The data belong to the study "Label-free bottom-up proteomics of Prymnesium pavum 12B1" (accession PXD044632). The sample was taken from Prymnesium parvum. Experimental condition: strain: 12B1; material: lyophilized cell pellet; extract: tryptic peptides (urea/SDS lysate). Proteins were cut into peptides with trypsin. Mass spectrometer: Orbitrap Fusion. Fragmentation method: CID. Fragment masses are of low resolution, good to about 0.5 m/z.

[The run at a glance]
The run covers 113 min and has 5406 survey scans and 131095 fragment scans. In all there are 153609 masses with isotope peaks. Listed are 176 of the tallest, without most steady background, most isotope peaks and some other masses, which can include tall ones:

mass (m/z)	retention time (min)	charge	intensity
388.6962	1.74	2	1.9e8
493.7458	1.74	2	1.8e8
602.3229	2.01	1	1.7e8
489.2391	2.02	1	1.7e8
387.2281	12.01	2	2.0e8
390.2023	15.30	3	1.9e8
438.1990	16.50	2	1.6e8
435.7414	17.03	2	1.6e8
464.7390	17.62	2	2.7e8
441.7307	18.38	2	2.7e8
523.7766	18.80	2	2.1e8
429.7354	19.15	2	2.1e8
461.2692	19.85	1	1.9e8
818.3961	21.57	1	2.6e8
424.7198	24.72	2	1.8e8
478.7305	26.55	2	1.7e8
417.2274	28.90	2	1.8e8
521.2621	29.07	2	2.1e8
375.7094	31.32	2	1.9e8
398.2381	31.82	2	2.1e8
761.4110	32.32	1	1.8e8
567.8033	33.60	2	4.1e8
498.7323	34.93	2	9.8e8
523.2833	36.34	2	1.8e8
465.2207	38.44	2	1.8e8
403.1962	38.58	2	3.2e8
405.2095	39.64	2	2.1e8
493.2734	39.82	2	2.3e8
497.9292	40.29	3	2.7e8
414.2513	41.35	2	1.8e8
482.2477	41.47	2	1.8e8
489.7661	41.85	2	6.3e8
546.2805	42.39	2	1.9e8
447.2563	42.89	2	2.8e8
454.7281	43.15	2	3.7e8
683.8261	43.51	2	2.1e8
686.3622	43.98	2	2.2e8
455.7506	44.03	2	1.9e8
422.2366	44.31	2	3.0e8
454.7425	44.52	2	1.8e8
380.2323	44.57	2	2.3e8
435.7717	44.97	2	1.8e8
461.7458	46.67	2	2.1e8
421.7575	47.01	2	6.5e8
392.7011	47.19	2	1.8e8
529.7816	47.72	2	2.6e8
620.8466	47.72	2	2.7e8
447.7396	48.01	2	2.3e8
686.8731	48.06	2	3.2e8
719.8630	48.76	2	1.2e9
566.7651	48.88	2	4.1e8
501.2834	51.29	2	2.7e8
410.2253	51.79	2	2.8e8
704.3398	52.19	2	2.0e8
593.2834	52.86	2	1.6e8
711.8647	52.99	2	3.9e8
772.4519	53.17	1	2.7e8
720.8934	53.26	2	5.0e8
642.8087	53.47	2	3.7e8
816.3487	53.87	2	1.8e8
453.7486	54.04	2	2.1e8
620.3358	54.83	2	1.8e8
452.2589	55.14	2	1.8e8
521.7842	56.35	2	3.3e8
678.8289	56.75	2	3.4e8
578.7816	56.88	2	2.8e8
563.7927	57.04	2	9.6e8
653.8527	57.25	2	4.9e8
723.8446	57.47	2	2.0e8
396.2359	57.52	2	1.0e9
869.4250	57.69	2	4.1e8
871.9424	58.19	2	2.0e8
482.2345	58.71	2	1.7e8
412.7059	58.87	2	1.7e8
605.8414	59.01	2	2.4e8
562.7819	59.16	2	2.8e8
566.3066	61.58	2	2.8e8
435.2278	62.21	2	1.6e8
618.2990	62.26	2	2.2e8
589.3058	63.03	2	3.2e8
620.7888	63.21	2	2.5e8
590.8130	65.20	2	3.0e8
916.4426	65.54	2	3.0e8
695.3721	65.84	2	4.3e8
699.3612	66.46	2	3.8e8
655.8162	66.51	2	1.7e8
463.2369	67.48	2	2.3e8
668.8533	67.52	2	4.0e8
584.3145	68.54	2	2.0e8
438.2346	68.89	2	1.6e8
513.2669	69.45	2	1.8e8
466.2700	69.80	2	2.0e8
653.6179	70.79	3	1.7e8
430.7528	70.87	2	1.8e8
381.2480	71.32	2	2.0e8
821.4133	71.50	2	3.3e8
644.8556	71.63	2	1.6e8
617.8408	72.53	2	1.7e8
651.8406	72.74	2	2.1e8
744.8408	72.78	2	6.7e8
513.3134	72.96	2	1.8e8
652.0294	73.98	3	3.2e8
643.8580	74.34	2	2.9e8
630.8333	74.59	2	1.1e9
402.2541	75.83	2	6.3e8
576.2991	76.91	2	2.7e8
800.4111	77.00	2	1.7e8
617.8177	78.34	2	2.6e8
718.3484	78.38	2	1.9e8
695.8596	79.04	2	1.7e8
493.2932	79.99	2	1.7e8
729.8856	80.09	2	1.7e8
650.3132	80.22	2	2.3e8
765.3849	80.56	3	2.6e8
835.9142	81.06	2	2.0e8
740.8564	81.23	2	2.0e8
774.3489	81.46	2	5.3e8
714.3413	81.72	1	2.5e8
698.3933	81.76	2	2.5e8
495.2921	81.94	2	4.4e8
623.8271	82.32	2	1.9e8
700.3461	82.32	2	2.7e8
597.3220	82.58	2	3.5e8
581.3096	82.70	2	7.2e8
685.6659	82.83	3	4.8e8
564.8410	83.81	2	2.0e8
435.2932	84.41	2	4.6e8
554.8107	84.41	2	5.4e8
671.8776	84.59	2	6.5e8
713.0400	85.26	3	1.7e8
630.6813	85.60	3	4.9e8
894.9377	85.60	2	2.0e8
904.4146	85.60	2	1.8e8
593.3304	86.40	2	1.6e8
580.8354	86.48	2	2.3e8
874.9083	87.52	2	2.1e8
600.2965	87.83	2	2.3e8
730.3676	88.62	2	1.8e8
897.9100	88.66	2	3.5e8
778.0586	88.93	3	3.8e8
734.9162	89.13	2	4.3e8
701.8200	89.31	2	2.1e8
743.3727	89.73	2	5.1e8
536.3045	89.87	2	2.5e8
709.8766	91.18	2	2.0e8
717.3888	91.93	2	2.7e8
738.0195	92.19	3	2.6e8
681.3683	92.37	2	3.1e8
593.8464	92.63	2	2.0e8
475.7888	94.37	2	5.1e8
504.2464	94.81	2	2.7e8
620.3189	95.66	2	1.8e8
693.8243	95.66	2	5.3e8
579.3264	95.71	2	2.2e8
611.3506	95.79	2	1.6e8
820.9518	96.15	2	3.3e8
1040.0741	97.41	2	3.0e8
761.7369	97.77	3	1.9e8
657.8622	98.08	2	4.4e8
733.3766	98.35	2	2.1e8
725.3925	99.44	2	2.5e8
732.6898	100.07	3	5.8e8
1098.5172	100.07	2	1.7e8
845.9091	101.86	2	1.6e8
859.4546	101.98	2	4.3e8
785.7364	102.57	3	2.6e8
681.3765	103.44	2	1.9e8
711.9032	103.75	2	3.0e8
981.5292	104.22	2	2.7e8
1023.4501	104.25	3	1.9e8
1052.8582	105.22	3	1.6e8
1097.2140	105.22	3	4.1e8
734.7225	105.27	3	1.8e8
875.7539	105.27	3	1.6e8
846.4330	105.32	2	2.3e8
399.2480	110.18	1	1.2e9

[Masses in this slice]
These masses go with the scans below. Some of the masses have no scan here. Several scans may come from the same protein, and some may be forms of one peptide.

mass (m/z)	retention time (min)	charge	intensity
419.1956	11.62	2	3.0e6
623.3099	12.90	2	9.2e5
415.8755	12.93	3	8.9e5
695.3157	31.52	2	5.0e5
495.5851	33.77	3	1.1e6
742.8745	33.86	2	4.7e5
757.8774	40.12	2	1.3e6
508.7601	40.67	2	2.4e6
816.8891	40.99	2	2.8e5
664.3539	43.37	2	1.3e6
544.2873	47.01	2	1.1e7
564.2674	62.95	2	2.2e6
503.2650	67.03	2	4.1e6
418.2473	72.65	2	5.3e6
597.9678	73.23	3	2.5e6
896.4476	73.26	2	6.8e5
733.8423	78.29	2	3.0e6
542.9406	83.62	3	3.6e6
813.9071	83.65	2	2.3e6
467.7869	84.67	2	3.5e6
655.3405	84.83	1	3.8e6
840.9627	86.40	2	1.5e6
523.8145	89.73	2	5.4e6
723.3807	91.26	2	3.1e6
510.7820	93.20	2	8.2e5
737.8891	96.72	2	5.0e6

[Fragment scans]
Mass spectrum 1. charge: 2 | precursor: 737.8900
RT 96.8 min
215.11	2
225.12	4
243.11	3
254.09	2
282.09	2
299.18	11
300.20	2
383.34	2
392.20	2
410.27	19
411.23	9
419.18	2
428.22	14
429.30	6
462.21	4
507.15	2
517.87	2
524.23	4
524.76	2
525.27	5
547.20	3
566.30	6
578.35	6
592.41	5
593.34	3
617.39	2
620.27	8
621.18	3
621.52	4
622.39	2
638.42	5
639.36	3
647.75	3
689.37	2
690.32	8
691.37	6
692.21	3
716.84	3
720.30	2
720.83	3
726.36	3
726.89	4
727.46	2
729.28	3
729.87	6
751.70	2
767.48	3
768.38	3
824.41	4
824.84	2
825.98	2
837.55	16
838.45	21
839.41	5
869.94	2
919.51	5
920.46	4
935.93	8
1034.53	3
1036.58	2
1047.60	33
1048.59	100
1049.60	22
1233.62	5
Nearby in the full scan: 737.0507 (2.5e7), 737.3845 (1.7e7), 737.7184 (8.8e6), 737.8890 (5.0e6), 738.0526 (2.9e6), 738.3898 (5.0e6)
Candidate sequences:
1. ELGQPIFLDDSLK [highly likely, 95%]
Protein: Nucleosome assembly protein (AB1Y20_002231, A0AB34JB57)
Annotation:
ion	m/z
a2	215.11
b2-H2O	225.12
b2	243.11
b3-H2O	282.09
b3	300.20
b4-H2O	410.27
b4	428.22
y4	462.21
b5	525.27
b6-H2O	620.27
b6-H2O M+1	621.18
b6	638.42
y6	690.32
b7-H2O	767.48
b7-NH3	768.38
y7	837.55
y9	1047.60

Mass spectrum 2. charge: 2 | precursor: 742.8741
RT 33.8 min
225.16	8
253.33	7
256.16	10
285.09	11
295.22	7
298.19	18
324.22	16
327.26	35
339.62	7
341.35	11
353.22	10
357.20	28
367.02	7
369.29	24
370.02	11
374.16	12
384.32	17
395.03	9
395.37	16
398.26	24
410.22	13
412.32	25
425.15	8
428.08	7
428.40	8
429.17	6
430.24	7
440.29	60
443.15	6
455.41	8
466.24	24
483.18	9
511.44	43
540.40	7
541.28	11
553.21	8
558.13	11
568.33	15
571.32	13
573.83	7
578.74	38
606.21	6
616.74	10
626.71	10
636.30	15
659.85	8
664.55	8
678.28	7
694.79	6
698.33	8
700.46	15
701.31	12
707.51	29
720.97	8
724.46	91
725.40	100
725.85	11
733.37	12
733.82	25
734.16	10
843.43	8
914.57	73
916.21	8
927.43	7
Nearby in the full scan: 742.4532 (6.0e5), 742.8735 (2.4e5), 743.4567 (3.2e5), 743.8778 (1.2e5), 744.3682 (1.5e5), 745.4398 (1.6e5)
Candidate sequences:
1. AAADGGKPSATAGPWK [almost certain, 99%]
Protein: oligopeptidase A (AB1Y20_021400, A0AB34JI59)
Annotation:
ion	m/z
y3-H2O	412.32
b6-H2O	425.15
y3	430.24
b6	443.15
y5-H2O	540.40
y5-NH3 or y11-H2O 2+	541.28
b7-H2O	553.21
y5	558.13
b7	571.32
y12 2+	578.74
y13 2+	636.30
y15 2+	707.51
p-H2O 2+	733.82
y9	914.57
b11	927.43

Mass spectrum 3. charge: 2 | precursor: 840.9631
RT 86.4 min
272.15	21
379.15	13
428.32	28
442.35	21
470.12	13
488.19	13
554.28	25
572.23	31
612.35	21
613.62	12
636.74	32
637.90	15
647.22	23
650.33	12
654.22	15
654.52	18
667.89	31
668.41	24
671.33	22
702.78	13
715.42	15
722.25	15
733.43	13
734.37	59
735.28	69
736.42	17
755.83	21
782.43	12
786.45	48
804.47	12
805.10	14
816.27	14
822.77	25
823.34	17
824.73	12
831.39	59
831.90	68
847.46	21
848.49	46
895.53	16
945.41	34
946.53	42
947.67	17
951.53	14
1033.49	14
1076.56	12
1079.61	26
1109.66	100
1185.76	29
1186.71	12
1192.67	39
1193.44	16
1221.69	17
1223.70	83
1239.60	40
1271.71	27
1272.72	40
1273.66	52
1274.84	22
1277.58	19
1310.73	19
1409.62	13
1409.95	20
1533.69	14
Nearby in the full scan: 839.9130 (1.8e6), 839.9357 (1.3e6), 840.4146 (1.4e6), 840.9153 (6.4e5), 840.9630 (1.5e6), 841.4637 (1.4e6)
Candidate sequences:
1. VATSVNPLLDQTGLPR [almost certain, 99%]
Protein: oligopeptidase A (AB1Y20_021400, A0AB34JI59)
Annotation:
ion	m/z
y2 or b3	272.15
y4	442.35
b6-H2O	554.28
b6	572.23
y11 2+	612.35
y6	671.33
b8	782.43
y7	786.45
p-H2O 2+	831.90
b9	895.53
y10	1109.66
b12-H2O	1221.69
y11	1223.70
b12	1239.60

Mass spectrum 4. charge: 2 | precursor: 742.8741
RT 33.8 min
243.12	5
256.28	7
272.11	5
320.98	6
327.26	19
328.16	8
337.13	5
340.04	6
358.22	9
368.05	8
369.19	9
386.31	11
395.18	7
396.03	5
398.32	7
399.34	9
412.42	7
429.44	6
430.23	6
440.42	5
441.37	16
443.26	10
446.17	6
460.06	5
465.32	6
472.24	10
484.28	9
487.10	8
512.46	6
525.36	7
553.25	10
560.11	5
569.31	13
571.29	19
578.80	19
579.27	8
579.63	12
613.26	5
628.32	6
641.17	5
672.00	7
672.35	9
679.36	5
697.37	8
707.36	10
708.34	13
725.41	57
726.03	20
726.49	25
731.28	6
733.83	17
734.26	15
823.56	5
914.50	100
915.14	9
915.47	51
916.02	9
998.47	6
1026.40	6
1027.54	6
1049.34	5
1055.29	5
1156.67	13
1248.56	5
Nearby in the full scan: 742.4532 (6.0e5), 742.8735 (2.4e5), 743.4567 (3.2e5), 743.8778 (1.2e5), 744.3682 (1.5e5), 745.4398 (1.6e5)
The same precursor as scan 2 and at about the same time. The peaks in common include that scan's b6, b7, y9, y12 2+ and y15 2+.
Candidate sequences:
1. AAADGGKPSATAGPWK [almost certain, 99%]
Protein: oligopeptidase A (AB1Y20_021400, A0AB34JI59)
Annotation:
ion	m/z
a5	358.22
b5-NH3 or b9-H2O 2+	369.19
b5	386.31
b6	443.26
b7-H2O	553.25
b7	571.29
y12 2+	578.80
y14 2+	672.00
y15 2+	707.36
p-H2O 2+	733.83
y9	914.50
b12	998.47
y12	1156.67

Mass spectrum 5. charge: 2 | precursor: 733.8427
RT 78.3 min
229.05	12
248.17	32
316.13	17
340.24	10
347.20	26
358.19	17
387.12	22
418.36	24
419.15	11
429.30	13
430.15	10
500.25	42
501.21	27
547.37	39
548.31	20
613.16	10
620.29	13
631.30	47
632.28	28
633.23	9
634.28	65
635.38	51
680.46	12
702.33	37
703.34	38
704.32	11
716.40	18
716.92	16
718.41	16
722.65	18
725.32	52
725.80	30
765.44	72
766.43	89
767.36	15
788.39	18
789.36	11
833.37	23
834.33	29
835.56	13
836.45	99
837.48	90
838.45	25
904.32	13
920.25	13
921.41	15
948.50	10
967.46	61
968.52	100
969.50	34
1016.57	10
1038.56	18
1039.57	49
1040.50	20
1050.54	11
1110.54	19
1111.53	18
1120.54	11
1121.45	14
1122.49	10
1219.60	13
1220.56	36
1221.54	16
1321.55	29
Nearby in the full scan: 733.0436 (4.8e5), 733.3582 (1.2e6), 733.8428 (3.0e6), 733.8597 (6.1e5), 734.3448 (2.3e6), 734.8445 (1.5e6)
Candidate sequences:
1. LDEAAMAMSEAVTK [almost certain, 99%]
Protein: Nucleosome assembly protein (AB1Y20_002231, A0AB34JB57)
Annotation:
ion	m/z
b2	229.05
y2	248.17
b3-H2O	340.24
y3	347.20
b3	358.19
y4	418.36
b4	429.30
b5	500.25
y5	547.37
b6	631.30
y6	634.28
b7	702.33
p-H2O 2+	725.32
y7	765.44
b8	833.37
y8	836.45
b9	920.25
y9	967.46
y10	1038.56
b11	1120.54
b12	1219.60

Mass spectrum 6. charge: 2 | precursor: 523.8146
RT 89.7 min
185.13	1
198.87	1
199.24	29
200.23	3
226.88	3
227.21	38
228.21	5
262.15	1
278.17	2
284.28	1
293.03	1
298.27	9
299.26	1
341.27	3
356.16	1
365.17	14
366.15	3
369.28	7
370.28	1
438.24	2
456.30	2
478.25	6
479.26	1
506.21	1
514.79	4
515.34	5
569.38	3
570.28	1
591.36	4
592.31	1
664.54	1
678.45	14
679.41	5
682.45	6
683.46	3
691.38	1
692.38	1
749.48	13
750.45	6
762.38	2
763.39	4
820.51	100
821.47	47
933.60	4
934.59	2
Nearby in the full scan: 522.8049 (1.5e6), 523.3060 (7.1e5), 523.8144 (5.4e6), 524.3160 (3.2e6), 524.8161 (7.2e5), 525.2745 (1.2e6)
Candidate sequences:
1. ILAASLLSMK [almost certain, 99%]
Protein: oligopeptidase A (AB1Y20_021400, A0AB34JI59)
Annotation:
ion	m/z
a2	199.24
b2	227.21
y2	278.17
b3	298.27
a4	341.27
y3	365.17
y3 M+1	366.15
b4	369.28
b4 M+1	370.28
b5	456.30
y4	478.25
y4 M+1	479.26
p-H2O 2+	514.79
b6	569.38
b6 M+1	570.28
y5	591.36
y5 M+1	592.31
y6	678.45
y6 M+1	679.41
b7	682.45
b7 M+1	683.46
y7	749.48
y7 M+1	750.45
y8	820.51
y8 M+1	821.47
y9	933.60
y9 M+1	934.59

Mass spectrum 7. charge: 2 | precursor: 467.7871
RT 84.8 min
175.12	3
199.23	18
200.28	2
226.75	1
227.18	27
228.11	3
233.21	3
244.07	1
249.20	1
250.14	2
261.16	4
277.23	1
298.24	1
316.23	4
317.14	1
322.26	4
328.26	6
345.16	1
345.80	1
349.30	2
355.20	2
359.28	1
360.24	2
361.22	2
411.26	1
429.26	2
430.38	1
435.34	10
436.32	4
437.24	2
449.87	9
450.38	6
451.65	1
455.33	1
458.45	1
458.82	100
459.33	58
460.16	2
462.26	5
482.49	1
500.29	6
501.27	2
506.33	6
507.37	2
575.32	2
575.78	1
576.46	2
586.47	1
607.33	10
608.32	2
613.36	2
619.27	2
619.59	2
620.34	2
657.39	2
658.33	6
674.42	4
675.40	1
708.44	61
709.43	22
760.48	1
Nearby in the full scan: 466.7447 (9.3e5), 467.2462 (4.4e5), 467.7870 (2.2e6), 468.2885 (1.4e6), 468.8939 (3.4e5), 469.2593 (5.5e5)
Candidate sequences:
1. LLTTALFR [almost certain, 99%]
Protein: Uncharacterized protein (AB1Y20_009071, A0AB34K0J5)
Annotation:
ion	m/z
y1	175.12
a2	199.23
b2	227.18
y2	322.26
b3	328.26
b4	429.26
y3	435.34
p-H2O 2+	458.82
b5	500.29
b5 M+1	501.27
y4	506.33
y4 M+1	507.37
y5	607.33
y5 M+1	608.32
y6	708.44
y6 M+1	709.43

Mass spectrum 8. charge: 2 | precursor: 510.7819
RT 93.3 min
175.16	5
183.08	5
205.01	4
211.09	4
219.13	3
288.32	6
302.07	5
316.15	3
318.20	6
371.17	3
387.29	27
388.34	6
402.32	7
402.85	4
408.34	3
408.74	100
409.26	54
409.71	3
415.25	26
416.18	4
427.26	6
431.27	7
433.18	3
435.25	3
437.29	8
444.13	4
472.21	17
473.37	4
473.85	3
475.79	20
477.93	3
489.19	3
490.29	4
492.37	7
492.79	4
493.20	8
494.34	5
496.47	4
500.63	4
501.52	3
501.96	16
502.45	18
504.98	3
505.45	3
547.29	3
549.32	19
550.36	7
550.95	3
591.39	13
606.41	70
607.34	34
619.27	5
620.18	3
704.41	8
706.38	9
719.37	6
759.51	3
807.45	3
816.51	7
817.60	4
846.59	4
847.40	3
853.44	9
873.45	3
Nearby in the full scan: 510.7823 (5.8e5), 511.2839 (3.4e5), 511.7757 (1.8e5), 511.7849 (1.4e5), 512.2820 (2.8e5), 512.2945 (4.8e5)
Candidate sequences:
1. FGPLGFNIR [almost certain, 99%]
Protein: Uncharacterized protein (AB1Y20_003256, A0AB34JCT0)
Annotation:
ion	m/z
y1	175.16
y2	288.32
a4	387.29
y3	402.32
y7 2+	408.74
b4	415.25
b4 M+1	416.18
y8 2+	437.29
b5	472.21
b5 M+1	473.37
p-H2O 2+	501.96
y4	549.32
y4 M+1	550.36
a6	591.39
y5	606.41
y5 M+1	607.34
b6	619.27
y6	719.37
y7	816.51
y7 M+1	817.60
b8	846.59
y8	873.45

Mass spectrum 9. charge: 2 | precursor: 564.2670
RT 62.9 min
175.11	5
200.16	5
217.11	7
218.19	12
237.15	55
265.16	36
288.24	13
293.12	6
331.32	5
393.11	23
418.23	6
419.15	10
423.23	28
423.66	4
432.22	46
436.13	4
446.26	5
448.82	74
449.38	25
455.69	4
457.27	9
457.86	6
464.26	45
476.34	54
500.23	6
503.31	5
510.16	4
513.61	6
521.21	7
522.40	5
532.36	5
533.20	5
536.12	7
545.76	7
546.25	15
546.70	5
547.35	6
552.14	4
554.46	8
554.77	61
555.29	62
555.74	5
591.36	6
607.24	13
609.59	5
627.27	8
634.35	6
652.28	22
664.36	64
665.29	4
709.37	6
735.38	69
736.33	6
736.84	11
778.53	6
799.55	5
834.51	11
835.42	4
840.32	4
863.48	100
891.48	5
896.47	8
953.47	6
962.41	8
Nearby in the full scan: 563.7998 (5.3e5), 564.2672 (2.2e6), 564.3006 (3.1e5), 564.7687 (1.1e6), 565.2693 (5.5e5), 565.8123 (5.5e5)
Candidate sequences:
1. TYQAGMGMLR [almost certain, 99%]
Protein: oligopeptidase A (AB1Y20_021400, A0AB34JI59)
Annotation:
ion	m/z
y1	175.11
a2	237.15
b2	265.16
y2	288.24
b3	393.11
y3	419.15
y8 2+	432.22
b4-H2O	446.26
b4	464.26
y4	476.34
b5-H2O	503.31
b5	521.21
p-H2O 2+	555.29
y5	607.24
b6-H2O	634.35
b6	652.28
y6	664.36
y6 M+1	665.29
b7	709.37
y7	735.38
y7 M+1	736.33
b8	840.32
y8	863.48
b9	953.47

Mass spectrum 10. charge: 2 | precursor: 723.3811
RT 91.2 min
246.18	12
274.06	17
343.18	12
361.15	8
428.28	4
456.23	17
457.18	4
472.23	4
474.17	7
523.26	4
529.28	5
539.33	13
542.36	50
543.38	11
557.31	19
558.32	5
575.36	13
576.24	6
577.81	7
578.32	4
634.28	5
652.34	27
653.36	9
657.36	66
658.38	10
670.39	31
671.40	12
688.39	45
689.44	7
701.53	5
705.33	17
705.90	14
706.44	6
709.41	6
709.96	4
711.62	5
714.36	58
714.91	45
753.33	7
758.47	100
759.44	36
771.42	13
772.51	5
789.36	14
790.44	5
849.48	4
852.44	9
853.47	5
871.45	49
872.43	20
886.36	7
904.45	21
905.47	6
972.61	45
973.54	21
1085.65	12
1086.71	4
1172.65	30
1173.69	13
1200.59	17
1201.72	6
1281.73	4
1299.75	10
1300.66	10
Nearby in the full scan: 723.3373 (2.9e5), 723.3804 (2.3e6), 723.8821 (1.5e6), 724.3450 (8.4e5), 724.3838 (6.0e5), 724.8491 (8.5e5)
Candidate sequences:
1. SWSLTLTDPAQVK [almost certain, 99%]
Protein: oligopeptidase A (AB1Y20_021400, A0AB34JI59)
Annotation:
ion	m/z
y2	246.18
b2	274.06
b3-H2O	343.18
b3	361.15
y4-NH3	428.28
b4-H2O	456.23
b4	474.17
y5	542.36
y5 M+1	543.38
b5-H2O	557.31
b5-H2O M+1	558.32
b5	575.36
b5 M+1	576.24
y11-H2O 2+	577.81
y6	657.36
y6 M+1	658.38
b6-H2O	670.39
b6-H2O M+1	671.40
b6	688.39
b6 M+1	689.44
p-H2O 2+	714.36
y7	758.47
y7 M+1	759.44
b7-H2O	771.42
b7-H2O M+1	772.51
b7	789.36
b7 M+1	790.44
y8	871.45
y8 M+1	872.43
b8-H2O	886.36
b8	904.45
b8 M+1	905.47
y9	972.61
y9 M+1	973.54
y10	1085.65
y10 M+1	1086.71
y11	1172.65
y11 M+1	1173.69
b11	1200.59
b11 M+1	1201.72
b12-H2O	1281.73
b12	1299.75
b12 M+1	1300.66

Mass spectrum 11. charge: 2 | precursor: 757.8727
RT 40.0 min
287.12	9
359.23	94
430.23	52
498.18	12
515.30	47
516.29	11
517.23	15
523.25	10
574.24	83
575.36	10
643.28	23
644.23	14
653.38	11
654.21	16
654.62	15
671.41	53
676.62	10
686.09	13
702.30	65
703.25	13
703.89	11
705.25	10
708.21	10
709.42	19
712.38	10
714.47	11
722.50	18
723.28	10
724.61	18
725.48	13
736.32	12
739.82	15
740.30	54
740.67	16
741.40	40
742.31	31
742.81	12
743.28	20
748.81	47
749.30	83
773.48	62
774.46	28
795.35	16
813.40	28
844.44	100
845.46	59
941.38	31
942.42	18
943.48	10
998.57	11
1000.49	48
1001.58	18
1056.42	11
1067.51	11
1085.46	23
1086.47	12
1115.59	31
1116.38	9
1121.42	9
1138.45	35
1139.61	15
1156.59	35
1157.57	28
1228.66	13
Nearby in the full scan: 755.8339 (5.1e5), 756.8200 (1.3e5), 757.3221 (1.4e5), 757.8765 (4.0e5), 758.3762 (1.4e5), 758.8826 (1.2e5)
Candidate sequences:
1. TGQLDGVAAQGSAPSR [highly likely, 90%]
Protein: Uncharacterized protein (AB1Y20_003256, A0AB34JCT0)
Annotation:
ion	m/z
b3	287.12
y3	359.23
y4	430.23
b5-NH3	498.18
b5	515.30
b5 M+1	516.29
y5	517.23
y6	574.24
y6 M+1	575.36
a7	643.28
b7-H2O	653.38
b7-NH3	654.21
b7	671.41
y7	702.30
y7 M+1	703.25
p-H2O 2+	748.81
y8	773.48
y8 M+1	774.46
b9-H2O	795.35
b9	813.40
y9	844.44
y9 M+1	845.46
b10	941.38
b10 M+1	942.42
y10	943.48
b11	998.57
y11	1000.49
y11 M+1	1001.58
b12-H2O	1067.51
b12	1085.46
b12 M+1	1086.47
y12	1115.59
b13	1156.59
b13 M+1	1157.57
y13	1228.66

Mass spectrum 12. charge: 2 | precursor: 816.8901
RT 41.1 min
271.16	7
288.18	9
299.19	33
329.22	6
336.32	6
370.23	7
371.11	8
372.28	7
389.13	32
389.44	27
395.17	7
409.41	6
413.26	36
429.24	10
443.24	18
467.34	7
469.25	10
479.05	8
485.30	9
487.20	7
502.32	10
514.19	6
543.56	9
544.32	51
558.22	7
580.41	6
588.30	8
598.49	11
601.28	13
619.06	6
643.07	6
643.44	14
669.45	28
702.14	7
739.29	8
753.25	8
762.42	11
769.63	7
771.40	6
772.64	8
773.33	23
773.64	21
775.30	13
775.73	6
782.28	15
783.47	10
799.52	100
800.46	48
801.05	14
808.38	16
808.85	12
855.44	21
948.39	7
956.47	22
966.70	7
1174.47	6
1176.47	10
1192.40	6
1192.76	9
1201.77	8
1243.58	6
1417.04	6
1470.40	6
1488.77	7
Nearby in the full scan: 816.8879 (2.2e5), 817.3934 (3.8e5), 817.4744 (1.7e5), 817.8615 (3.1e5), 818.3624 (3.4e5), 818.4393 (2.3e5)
Candidate sequences: none found

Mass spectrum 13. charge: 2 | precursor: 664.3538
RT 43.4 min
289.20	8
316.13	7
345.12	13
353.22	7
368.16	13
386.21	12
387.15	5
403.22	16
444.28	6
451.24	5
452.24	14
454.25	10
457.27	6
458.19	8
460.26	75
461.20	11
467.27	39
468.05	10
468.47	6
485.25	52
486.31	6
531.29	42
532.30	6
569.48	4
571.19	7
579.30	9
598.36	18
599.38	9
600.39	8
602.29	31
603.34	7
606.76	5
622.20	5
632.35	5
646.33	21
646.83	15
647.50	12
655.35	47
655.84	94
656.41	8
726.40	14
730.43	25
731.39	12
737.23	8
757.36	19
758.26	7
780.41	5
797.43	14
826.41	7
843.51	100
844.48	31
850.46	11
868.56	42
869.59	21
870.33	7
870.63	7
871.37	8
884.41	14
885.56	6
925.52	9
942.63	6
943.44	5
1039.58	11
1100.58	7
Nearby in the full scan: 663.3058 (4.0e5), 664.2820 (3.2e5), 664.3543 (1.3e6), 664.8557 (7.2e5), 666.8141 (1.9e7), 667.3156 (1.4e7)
Candidate sequences:
1. AVNTVIQAAGNNR [almost certain, 99%]
Protein: Uncharacterized protein (AB1Y20_003256, A0AB34JCT0)
Annotation:
ion	m/z
y2	289.20
b4-H2O	368.16
b4	386.21
y3	403.22
a5	457.27
y4	460.26
y4 M+1	461.20
b5-H2O	467.27
b5	485.25
b5 M+1	486.31
y5	531.29
y5 M+1	532.30
y11 2+	579.30
b6	598.36
b6 M+1	599.38
y6	602.29
y6 M+1	603.34
p-H2O 2+	655.84
b7	726.40
y7	730.43
y7 M+1	731.39
b8-NH3	780.41
b8	797.43
y8-NH3	826.41
y8	843.51
y8 M+1	844.48
b9-H2O	850.46
b9	868.56
b9 M+1	869.59
b10	925.52
y9	942.63
b11	1039.58

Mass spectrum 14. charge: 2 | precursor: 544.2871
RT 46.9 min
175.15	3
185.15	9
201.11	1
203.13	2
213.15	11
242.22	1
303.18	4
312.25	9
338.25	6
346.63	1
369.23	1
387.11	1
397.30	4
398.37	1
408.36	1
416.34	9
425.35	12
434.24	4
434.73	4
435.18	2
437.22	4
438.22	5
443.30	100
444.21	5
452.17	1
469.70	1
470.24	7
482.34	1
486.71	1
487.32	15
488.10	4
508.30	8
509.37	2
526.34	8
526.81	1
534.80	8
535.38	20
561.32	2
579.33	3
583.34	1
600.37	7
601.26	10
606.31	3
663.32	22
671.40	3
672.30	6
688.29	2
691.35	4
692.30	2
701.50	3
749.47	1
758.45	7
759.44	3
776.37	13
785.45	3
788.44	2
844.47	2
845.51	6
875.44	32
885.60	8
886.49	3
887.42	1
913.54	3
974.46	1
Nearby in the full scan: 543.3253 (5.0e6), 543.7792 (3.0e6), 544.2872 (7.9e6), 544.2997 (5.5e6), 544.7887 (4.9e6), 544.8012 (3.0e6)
Candidate sequences:
1. LSQSYAVYR picked at isotope +1 [highly likely, 90%]
Protein: oligopeptidase A (AB1Y20_021400, A0AB34JI59)
Annotation:
ion	m/z
y1	175.15
b3-NH3	312.25
y2	338.25
b4	416.34
y3	437.22
y7 2+	443.30
y8 2+	487.32
y4	508.30
y4 M+1	509.37
p-H2O 2+	534.80
b5	579.33
y5	671.40
y6	758.45
y6 M+1	759.44

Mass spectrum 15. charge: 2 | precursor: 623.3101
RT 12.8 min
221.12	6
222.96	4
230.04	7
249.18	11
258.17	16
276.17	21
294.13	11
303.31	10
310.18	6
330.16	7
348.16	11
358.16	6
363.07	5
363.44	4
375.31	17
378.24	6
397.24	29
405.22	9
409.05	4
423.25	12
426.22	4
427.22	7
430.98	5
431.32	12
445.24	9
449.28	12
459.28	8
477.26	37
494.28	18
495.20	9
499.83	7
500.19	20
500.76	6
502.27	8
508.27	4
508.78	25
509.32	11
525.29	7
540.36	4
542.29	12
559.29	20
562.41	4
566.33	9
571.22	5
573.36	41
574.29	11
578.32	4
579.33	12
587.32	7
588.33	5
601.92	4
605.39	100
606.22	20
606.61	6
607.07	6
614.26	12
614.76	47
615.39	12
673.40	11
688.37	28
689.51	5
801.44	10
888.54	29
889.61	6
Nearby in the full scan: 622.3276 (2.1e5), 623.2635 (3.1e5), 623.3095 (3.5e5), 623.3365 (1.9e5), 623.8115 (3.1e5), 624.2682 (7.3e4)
Candidate sequences:
1. NDQSLDAAQKR [almost certain, 99%]
Protein: oligopeptidase A (AB1Y20_021400, A0AB34JI59)
Annotation:
ion	m/z
b2	230.04
y2	303.31
a3	330.16
b3	358.16
b4-H2O	427.22
y3	431.32
b4	445.24
y4	502.27
y9 2+	508.78
b5-H2O	540.36
y10 2+	566.33
y5	573.36
y5 M+1	574.29
p-H2O 2+	614.76
b6	673.40
y6	688.37
y6 M+1	689.51
y7	801.44
y8	888.54
y8 M+1	889.61

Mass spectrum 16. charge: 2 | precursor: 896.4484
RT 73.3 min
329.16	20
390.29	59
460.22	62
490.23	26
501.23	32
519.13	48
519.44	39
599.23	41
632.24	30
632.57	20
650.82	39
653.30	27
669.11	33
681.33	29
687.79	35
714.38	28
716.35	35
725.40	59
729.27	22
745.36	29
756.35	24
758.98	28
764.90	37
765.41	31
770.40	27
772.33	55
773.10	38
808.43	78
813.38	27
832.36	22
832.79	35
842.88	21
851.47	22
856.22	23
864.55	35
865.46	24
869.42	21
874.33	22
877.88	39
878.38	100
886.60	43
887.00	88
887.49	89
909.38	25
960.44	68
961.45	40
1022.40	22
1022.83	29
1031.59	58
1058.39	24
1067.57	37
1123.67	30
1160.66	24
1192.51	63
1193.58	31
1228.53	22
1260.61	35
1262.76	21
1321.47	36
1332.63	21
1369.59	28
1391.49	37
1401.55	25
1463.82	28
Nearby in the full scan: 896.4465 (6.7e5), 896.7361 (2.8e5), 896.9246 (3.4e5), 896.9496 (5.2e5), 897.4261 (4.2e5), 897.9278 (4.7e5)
Candidate sequences:
1. GRDPSPDALLTHNGLASA [almost certain, 99%]
Protein: oligopeptidase A (AB1Y20_021400, A0AB34JI59)
Annotation:
ion	m/z
b3	329.16
y7	669.11
b14 2+	716.35
b7	725.40
y8	770.40
b16 2+	808.43
p-H2O 2+	887.49
b9	909.38
b10	1022.40
y11	1067.57
b11	1123.67
b12	1260.61
y15	1463.82

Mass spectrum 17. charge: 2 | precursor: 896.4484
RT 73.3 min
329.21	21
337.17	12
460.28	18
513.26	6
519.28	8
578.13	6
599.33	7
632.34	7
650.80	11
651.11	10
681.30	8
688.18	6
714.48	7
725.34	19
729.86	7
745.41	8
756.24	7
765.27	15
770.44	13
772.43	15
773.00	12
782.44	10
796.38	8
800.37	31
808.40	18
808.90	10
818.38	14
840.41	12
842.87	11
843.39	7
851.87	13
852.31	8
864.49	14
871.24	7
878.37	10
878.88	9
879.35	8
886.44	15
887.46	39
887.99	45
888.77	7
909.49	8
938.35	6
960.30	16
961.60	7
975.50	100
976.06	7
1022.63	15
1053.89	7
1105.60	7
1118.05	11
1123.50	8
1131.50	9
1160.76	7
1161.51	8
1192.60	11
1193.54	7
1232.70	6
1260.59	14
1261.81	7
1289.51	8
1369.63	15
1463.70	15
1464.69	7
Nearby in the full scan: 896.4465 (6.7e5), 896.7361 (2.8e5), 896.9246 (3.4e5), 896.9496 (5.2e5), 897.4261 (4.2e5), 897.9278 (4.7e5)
The same precursor as scan 16 and at about the same time. Recurring here: scan 16's b7, b9, b10, b11, b12, b16 2+, y8 and y15.
Candidate sequences:
1. GRDPSPDALLTHNGLASA [almost certain, 99%]
Protein: oligopeptidase A (AB1Y20_021400, A0AB34JI59)
Annotation:
ion	m/z
b3	329.21
b5	513.26
b7	725.34
y8	770.44
b15 2+	773.00
b8	796.38
b16 2+	808.40
p-H2O 2+	887.46
b9	909.49
b10	1022.63
b11-H2O	1105.60
b11	1123.50
a12	1232.70
b12	1260.59
y15	1463.70
y15 M+1	1464.69

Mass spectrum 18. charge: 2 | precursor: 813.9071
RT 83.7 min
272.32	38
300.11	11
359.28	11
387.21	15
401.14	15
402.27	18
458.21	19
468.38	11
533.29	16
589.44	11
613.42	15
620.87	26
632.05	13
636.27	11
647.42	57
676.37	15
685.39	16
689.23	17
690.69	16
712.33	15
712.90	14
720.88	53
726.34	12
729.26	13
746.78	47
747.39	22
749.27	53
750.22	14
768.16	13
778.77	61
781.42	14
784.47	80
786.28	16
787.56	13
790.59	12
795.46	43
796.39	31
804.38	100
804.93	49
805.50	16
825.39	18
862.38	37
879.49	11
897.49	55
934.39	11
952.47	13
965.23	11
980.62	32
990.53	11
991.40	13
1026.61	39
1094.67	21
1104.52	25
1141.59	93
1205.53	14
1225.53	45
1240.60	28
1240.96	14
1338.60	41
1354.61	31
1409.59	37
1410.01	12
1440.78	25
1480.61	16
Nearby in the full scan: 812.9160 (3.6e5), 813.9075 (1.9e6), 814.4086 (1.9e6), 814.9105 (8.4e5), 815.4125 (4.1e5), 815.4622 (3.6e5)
Candidate sequences:
1. SVAEVDELHNMLAAK [almost certain, 99%]
Protein: oligopeptidase A (AB1Y20_021400, A0AB34JI59)
Annotation:
ion	m/z
a4	359.28
b4	387.21
y4	402.27
a5	458.21
b5-H2O	468.38
y5	533.29
b11 2+	613.42
y11 2+	620.87
y6	647.42
y12 2+	685.39
b7-H2O	712.33
y13 2+	720.88
y7	784.47
p-H2O 2+	804.93
b8-H2O	825.39
y8-H2O	879.49
y8	897.49
a9	952.47
b9	980.62
y9	1026.61
b10	1094.67
y10	1141.59
b11	1225.53
y11	1240.60
b12	1338.60
b13	1409.59
y13	1440.78
b14	1480.61

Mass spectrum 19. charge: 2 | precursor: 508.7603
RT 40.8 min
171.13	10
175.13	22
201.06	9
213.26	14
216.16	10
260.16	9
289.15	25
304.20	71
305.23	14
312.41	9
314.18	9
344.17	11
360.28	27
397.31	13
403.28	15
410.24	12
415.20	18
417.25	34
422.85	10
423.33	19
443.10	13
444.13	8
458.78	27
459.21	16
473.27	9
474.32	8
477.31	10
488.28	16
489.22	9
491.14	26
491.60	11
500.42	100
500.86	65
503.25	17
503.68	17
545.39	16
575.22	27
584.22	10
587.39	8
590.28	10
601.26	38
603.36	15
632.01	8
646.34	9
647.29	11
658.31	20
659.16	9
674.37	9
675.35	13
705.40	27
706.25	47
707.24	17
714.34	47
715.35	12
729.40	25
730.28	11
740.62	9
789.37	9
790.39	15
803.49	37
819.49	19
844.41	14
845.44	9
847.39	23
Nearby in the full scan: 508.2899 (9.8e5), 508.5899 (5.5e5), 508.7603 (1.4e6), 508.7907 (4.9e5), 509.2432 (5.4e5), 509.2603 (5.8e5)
Candidate sequences:
1. TPLC[Carbamidomethyl]EQIR [about even, 55%]
2. VIENAEGQR picked at isotope +1 [less likely, 20%]
Another sequence also explains some of the peaks.
Protein: VWFA domain-containing protein (AB1Y20_004697, A0AB34IXD8), if the peptide is right
Annotation, taking the likeliest candidate:
ion	m/z
a2	171.13
y1	175.13
b3	312.41
y4	545.39
b5	601.26
y5	705.40
b6	729.40
b6 M+1	730.28

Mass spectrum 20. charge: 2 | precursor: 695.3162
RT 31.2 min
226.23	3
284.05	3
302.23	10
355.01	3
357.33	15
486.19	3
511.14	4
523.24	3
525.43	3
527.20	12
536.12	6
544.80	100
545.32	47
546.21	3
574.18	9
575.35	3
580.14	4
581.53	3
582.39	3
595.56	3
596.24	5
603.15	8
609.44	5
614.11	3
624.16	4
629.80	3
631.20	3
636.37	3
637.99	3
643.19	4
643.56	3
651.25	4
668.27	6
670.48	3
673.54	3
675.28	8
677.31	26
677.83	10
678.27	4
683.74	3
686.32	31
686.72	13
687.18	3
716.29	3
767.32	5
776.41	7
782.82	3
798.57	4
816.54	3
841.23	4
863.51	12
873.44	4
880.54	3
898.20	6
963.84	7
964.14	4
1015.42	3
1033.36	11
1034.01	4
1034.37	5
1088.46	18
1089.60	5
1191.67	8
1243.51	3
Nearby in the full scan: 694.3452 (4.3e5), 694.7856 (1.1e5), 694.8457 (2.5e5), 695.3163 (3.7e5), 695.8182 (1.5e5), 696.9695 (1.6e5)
Candidate sequences:
1. DGEPQSTTGC[Carbamidomethyl]PIK [almost certain, 99%]
Protein: Nucleosome assembly protein (AB1Y20_002231, A0AB34JB57)
Annotation:
ion	m/z
b3-H2O	284.05
b3	302.23
y3	357.33
b5	527.20
y10 2+	544.80
y5	574.18
y5 M+1	575.35
b6-H2O	596.24
b6	614.11
y6	675.28
p-H2O 2+	686.32
y7	776.41
y8	863.51
b9	873.44
b10-H2O	1015.42
b10	1033.36
y10	1088.46
y10 M+1	1089.60
b12	1243.51

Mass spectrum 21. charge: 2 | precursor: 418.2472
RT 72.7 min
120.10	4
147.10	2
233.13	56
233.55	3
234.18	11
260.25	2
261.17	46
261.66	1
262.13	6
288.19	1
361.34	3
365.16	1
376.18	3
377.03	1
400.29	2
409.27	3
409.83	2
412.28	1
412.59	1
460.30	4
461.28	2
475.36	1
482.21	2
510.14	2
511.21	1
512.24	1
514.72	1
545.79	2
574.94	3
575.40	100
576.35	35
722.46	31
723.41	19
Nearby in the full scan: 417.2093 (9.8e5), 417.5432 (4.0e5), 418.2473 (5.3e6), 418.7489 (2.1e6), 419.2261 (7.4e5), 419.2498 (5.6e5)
Candidate sequences:
1. IFDVTIK [almost certain, 99%]
Protein: oligopeptidase A (AB1Y20_021400, A0AB34JI59)
Annotation:
ion	m/z
Imm-F	120.10
y1	147.10
a2	233.13
b2	261.17
y3	361.34
b3	376.18
b3 M+1	377.03
p-H2O 2+	409.27
y4	460.30
y4 M+1	461.28
y5	575.40
y6	722.46
y6 M+1	723.41

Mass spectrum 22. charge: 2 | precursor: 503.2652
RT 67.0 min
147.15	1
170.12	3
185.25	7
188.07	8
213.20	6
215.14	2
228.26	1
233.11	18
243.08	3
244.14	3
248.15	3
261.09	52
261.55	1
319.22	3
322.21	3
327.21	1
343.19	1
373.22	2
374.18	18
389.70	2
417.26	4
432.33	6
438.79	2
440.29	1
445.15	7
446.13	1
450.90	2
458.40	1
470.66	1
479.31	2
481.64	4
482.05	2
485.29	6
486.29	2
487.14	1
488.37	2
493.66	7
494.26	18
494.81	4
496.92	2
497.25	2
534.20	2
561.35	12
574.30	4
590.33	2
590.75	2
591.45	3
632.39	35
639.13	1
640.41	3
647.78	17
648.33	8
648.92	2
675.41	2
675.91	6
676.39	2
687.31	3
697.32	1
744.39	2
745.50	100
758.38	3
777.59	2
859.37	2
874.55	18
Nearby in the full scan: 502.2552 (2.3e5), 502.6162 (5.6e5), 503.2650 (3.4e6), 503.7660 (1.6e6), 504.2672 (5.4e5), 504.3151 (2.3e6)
Candidate sequences:
1. MELAELATK [almost certain, 99%]
Protein: oligopeptidase A (AB1Y20_021400, A0AB34JI59)
Annotation:
ion	m/z
a2	233.11
b2-H2O	243.08
y2	248.15
b2	261.09
y3	319.22
y7 2+	373.22
b3	374.18
a4	417.26
y4	432.33
b4	445.15
b4 M+1	446.13
p-H2O 2+	494.26
y5	561.35
b5	574.30
y6	632.39
b6	687.31
y7	745.50
b7	758.38
b8	859.37
y8	874.55

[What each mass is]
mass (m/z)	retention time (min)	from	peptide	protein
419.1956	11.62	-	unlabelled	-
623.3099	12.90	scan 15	NDQSLDAAQKR	oligopeptidase A (A0AB34JI59)
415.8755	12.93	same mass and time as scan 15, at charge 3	NDQSLDAAQKR	oligopeptidase A (A0AB34JI59)
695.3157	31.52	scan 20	DGEPQSTTGC[Carbamidomethyl]PIK	Nucleosome assembly protein (A0AB34JB57)
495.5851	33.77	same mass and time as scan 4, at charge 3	AAADGGKPSATAGPWK	oligopeptidase A (A0AB34JI59)
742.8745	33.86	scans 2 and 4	AAADGGKPSATAGPWK	oligopeptidase A (A0AB34JI59)
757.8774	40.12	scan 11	TGQLDGVAAQGSAPSR	Uncharacterized protein (A0AB34JCT0)
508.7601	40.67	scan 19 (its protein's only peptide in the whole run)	TPLC[Carbamidomethyl]EQIR (uncertain)	VWFA domain-containing protein (A0AB34IXD8), if the peptide is right (rests on one peptide)
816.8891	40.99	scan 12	unlabelled	-
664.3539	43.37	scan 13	AVNTVIQAAGNNR	Uncharacterized protein (A0AB34JCT0)
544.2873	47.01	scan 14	LSQSYAVYR picked at isotope +1	oligopeptidase A (A0AB34JI59)
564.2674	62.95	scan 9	TYQAGMGMLR	oligopeptidase A (A0AB34JI59)
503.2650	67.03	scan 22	MELAELATK	oligopeptidase A (A0AB34JI59)
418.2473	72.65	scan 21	IFDVTIK	oligopeptidase A (A0AB34JI59)
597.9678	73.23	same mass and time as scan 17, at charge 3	GRDPSPDALLTHNGLASA	oligopeptidase A (A0AB34JI59)
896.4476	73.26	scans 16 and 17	GRDPSPDALLTHNGLASA	oligopeptidase A (A0AB34JI59)
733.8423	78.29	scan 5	LDEAAMAMSEAVTK	Nucleosome assembly protein (A0AB34JB57)
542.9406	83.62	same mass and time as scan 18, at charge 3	SVAEVDELHNMLAAK	oligopeptidase A (A0AB34JI59)
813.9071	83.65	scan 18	SVAEVDELHNMLAAK	oligopeptidase A (A0AB34JI59)
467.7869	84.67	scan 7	LLTTALFR	Uncharacterized protein (A0AB34K0J5)
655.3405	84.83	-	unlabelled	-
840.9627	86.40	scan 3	VATSVNPLLDQTGLPR	oligopeptidase A (A0AB34JI59)
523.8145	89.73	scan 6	ILAASLLSMK	oligopeptidase A (A0AB34JI59)
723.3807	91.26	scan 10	SWSLTLTDPAQVK	oligopeptidase A (A0AB34JI59)
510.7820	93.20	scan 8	FGPLGFNIR	Uncharacterized protein (A0AB34JCT0)
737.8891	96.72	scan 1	ELGQPIFLDDSLK	Nucleosome assembly protein (A0AB34JB57)

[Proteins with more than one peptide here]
- Scans 1, 5 and 20: 3 peptides of Nucleosome assembly protein (AB1Y20_002231, A0AB34JB57). These scans cover residues 17-30, 72-84 and 171-183 of its 494 residues.
- Scans 2, 3, 4, 6, 9, 10, 14, 15, 16, 17, 18, 21 and 22: 11 peptides of oligopeptidase A (AB1Y20_021400, A0AB34JI59). These scans cover residues 42-57, 149-157, 165-185, 204-212, 223-235, 249-264, 335-349, 419-425, 589-598 and 717-734 of its 734 residues.
- Scans 8, 11 and 13: 3 peptides of Uncharacterized protein (AB1Y20_003256, A0AB34JCT0). These scans cover residues 110-125, 1657-1669 and 3709-3717 of its 4151 residues.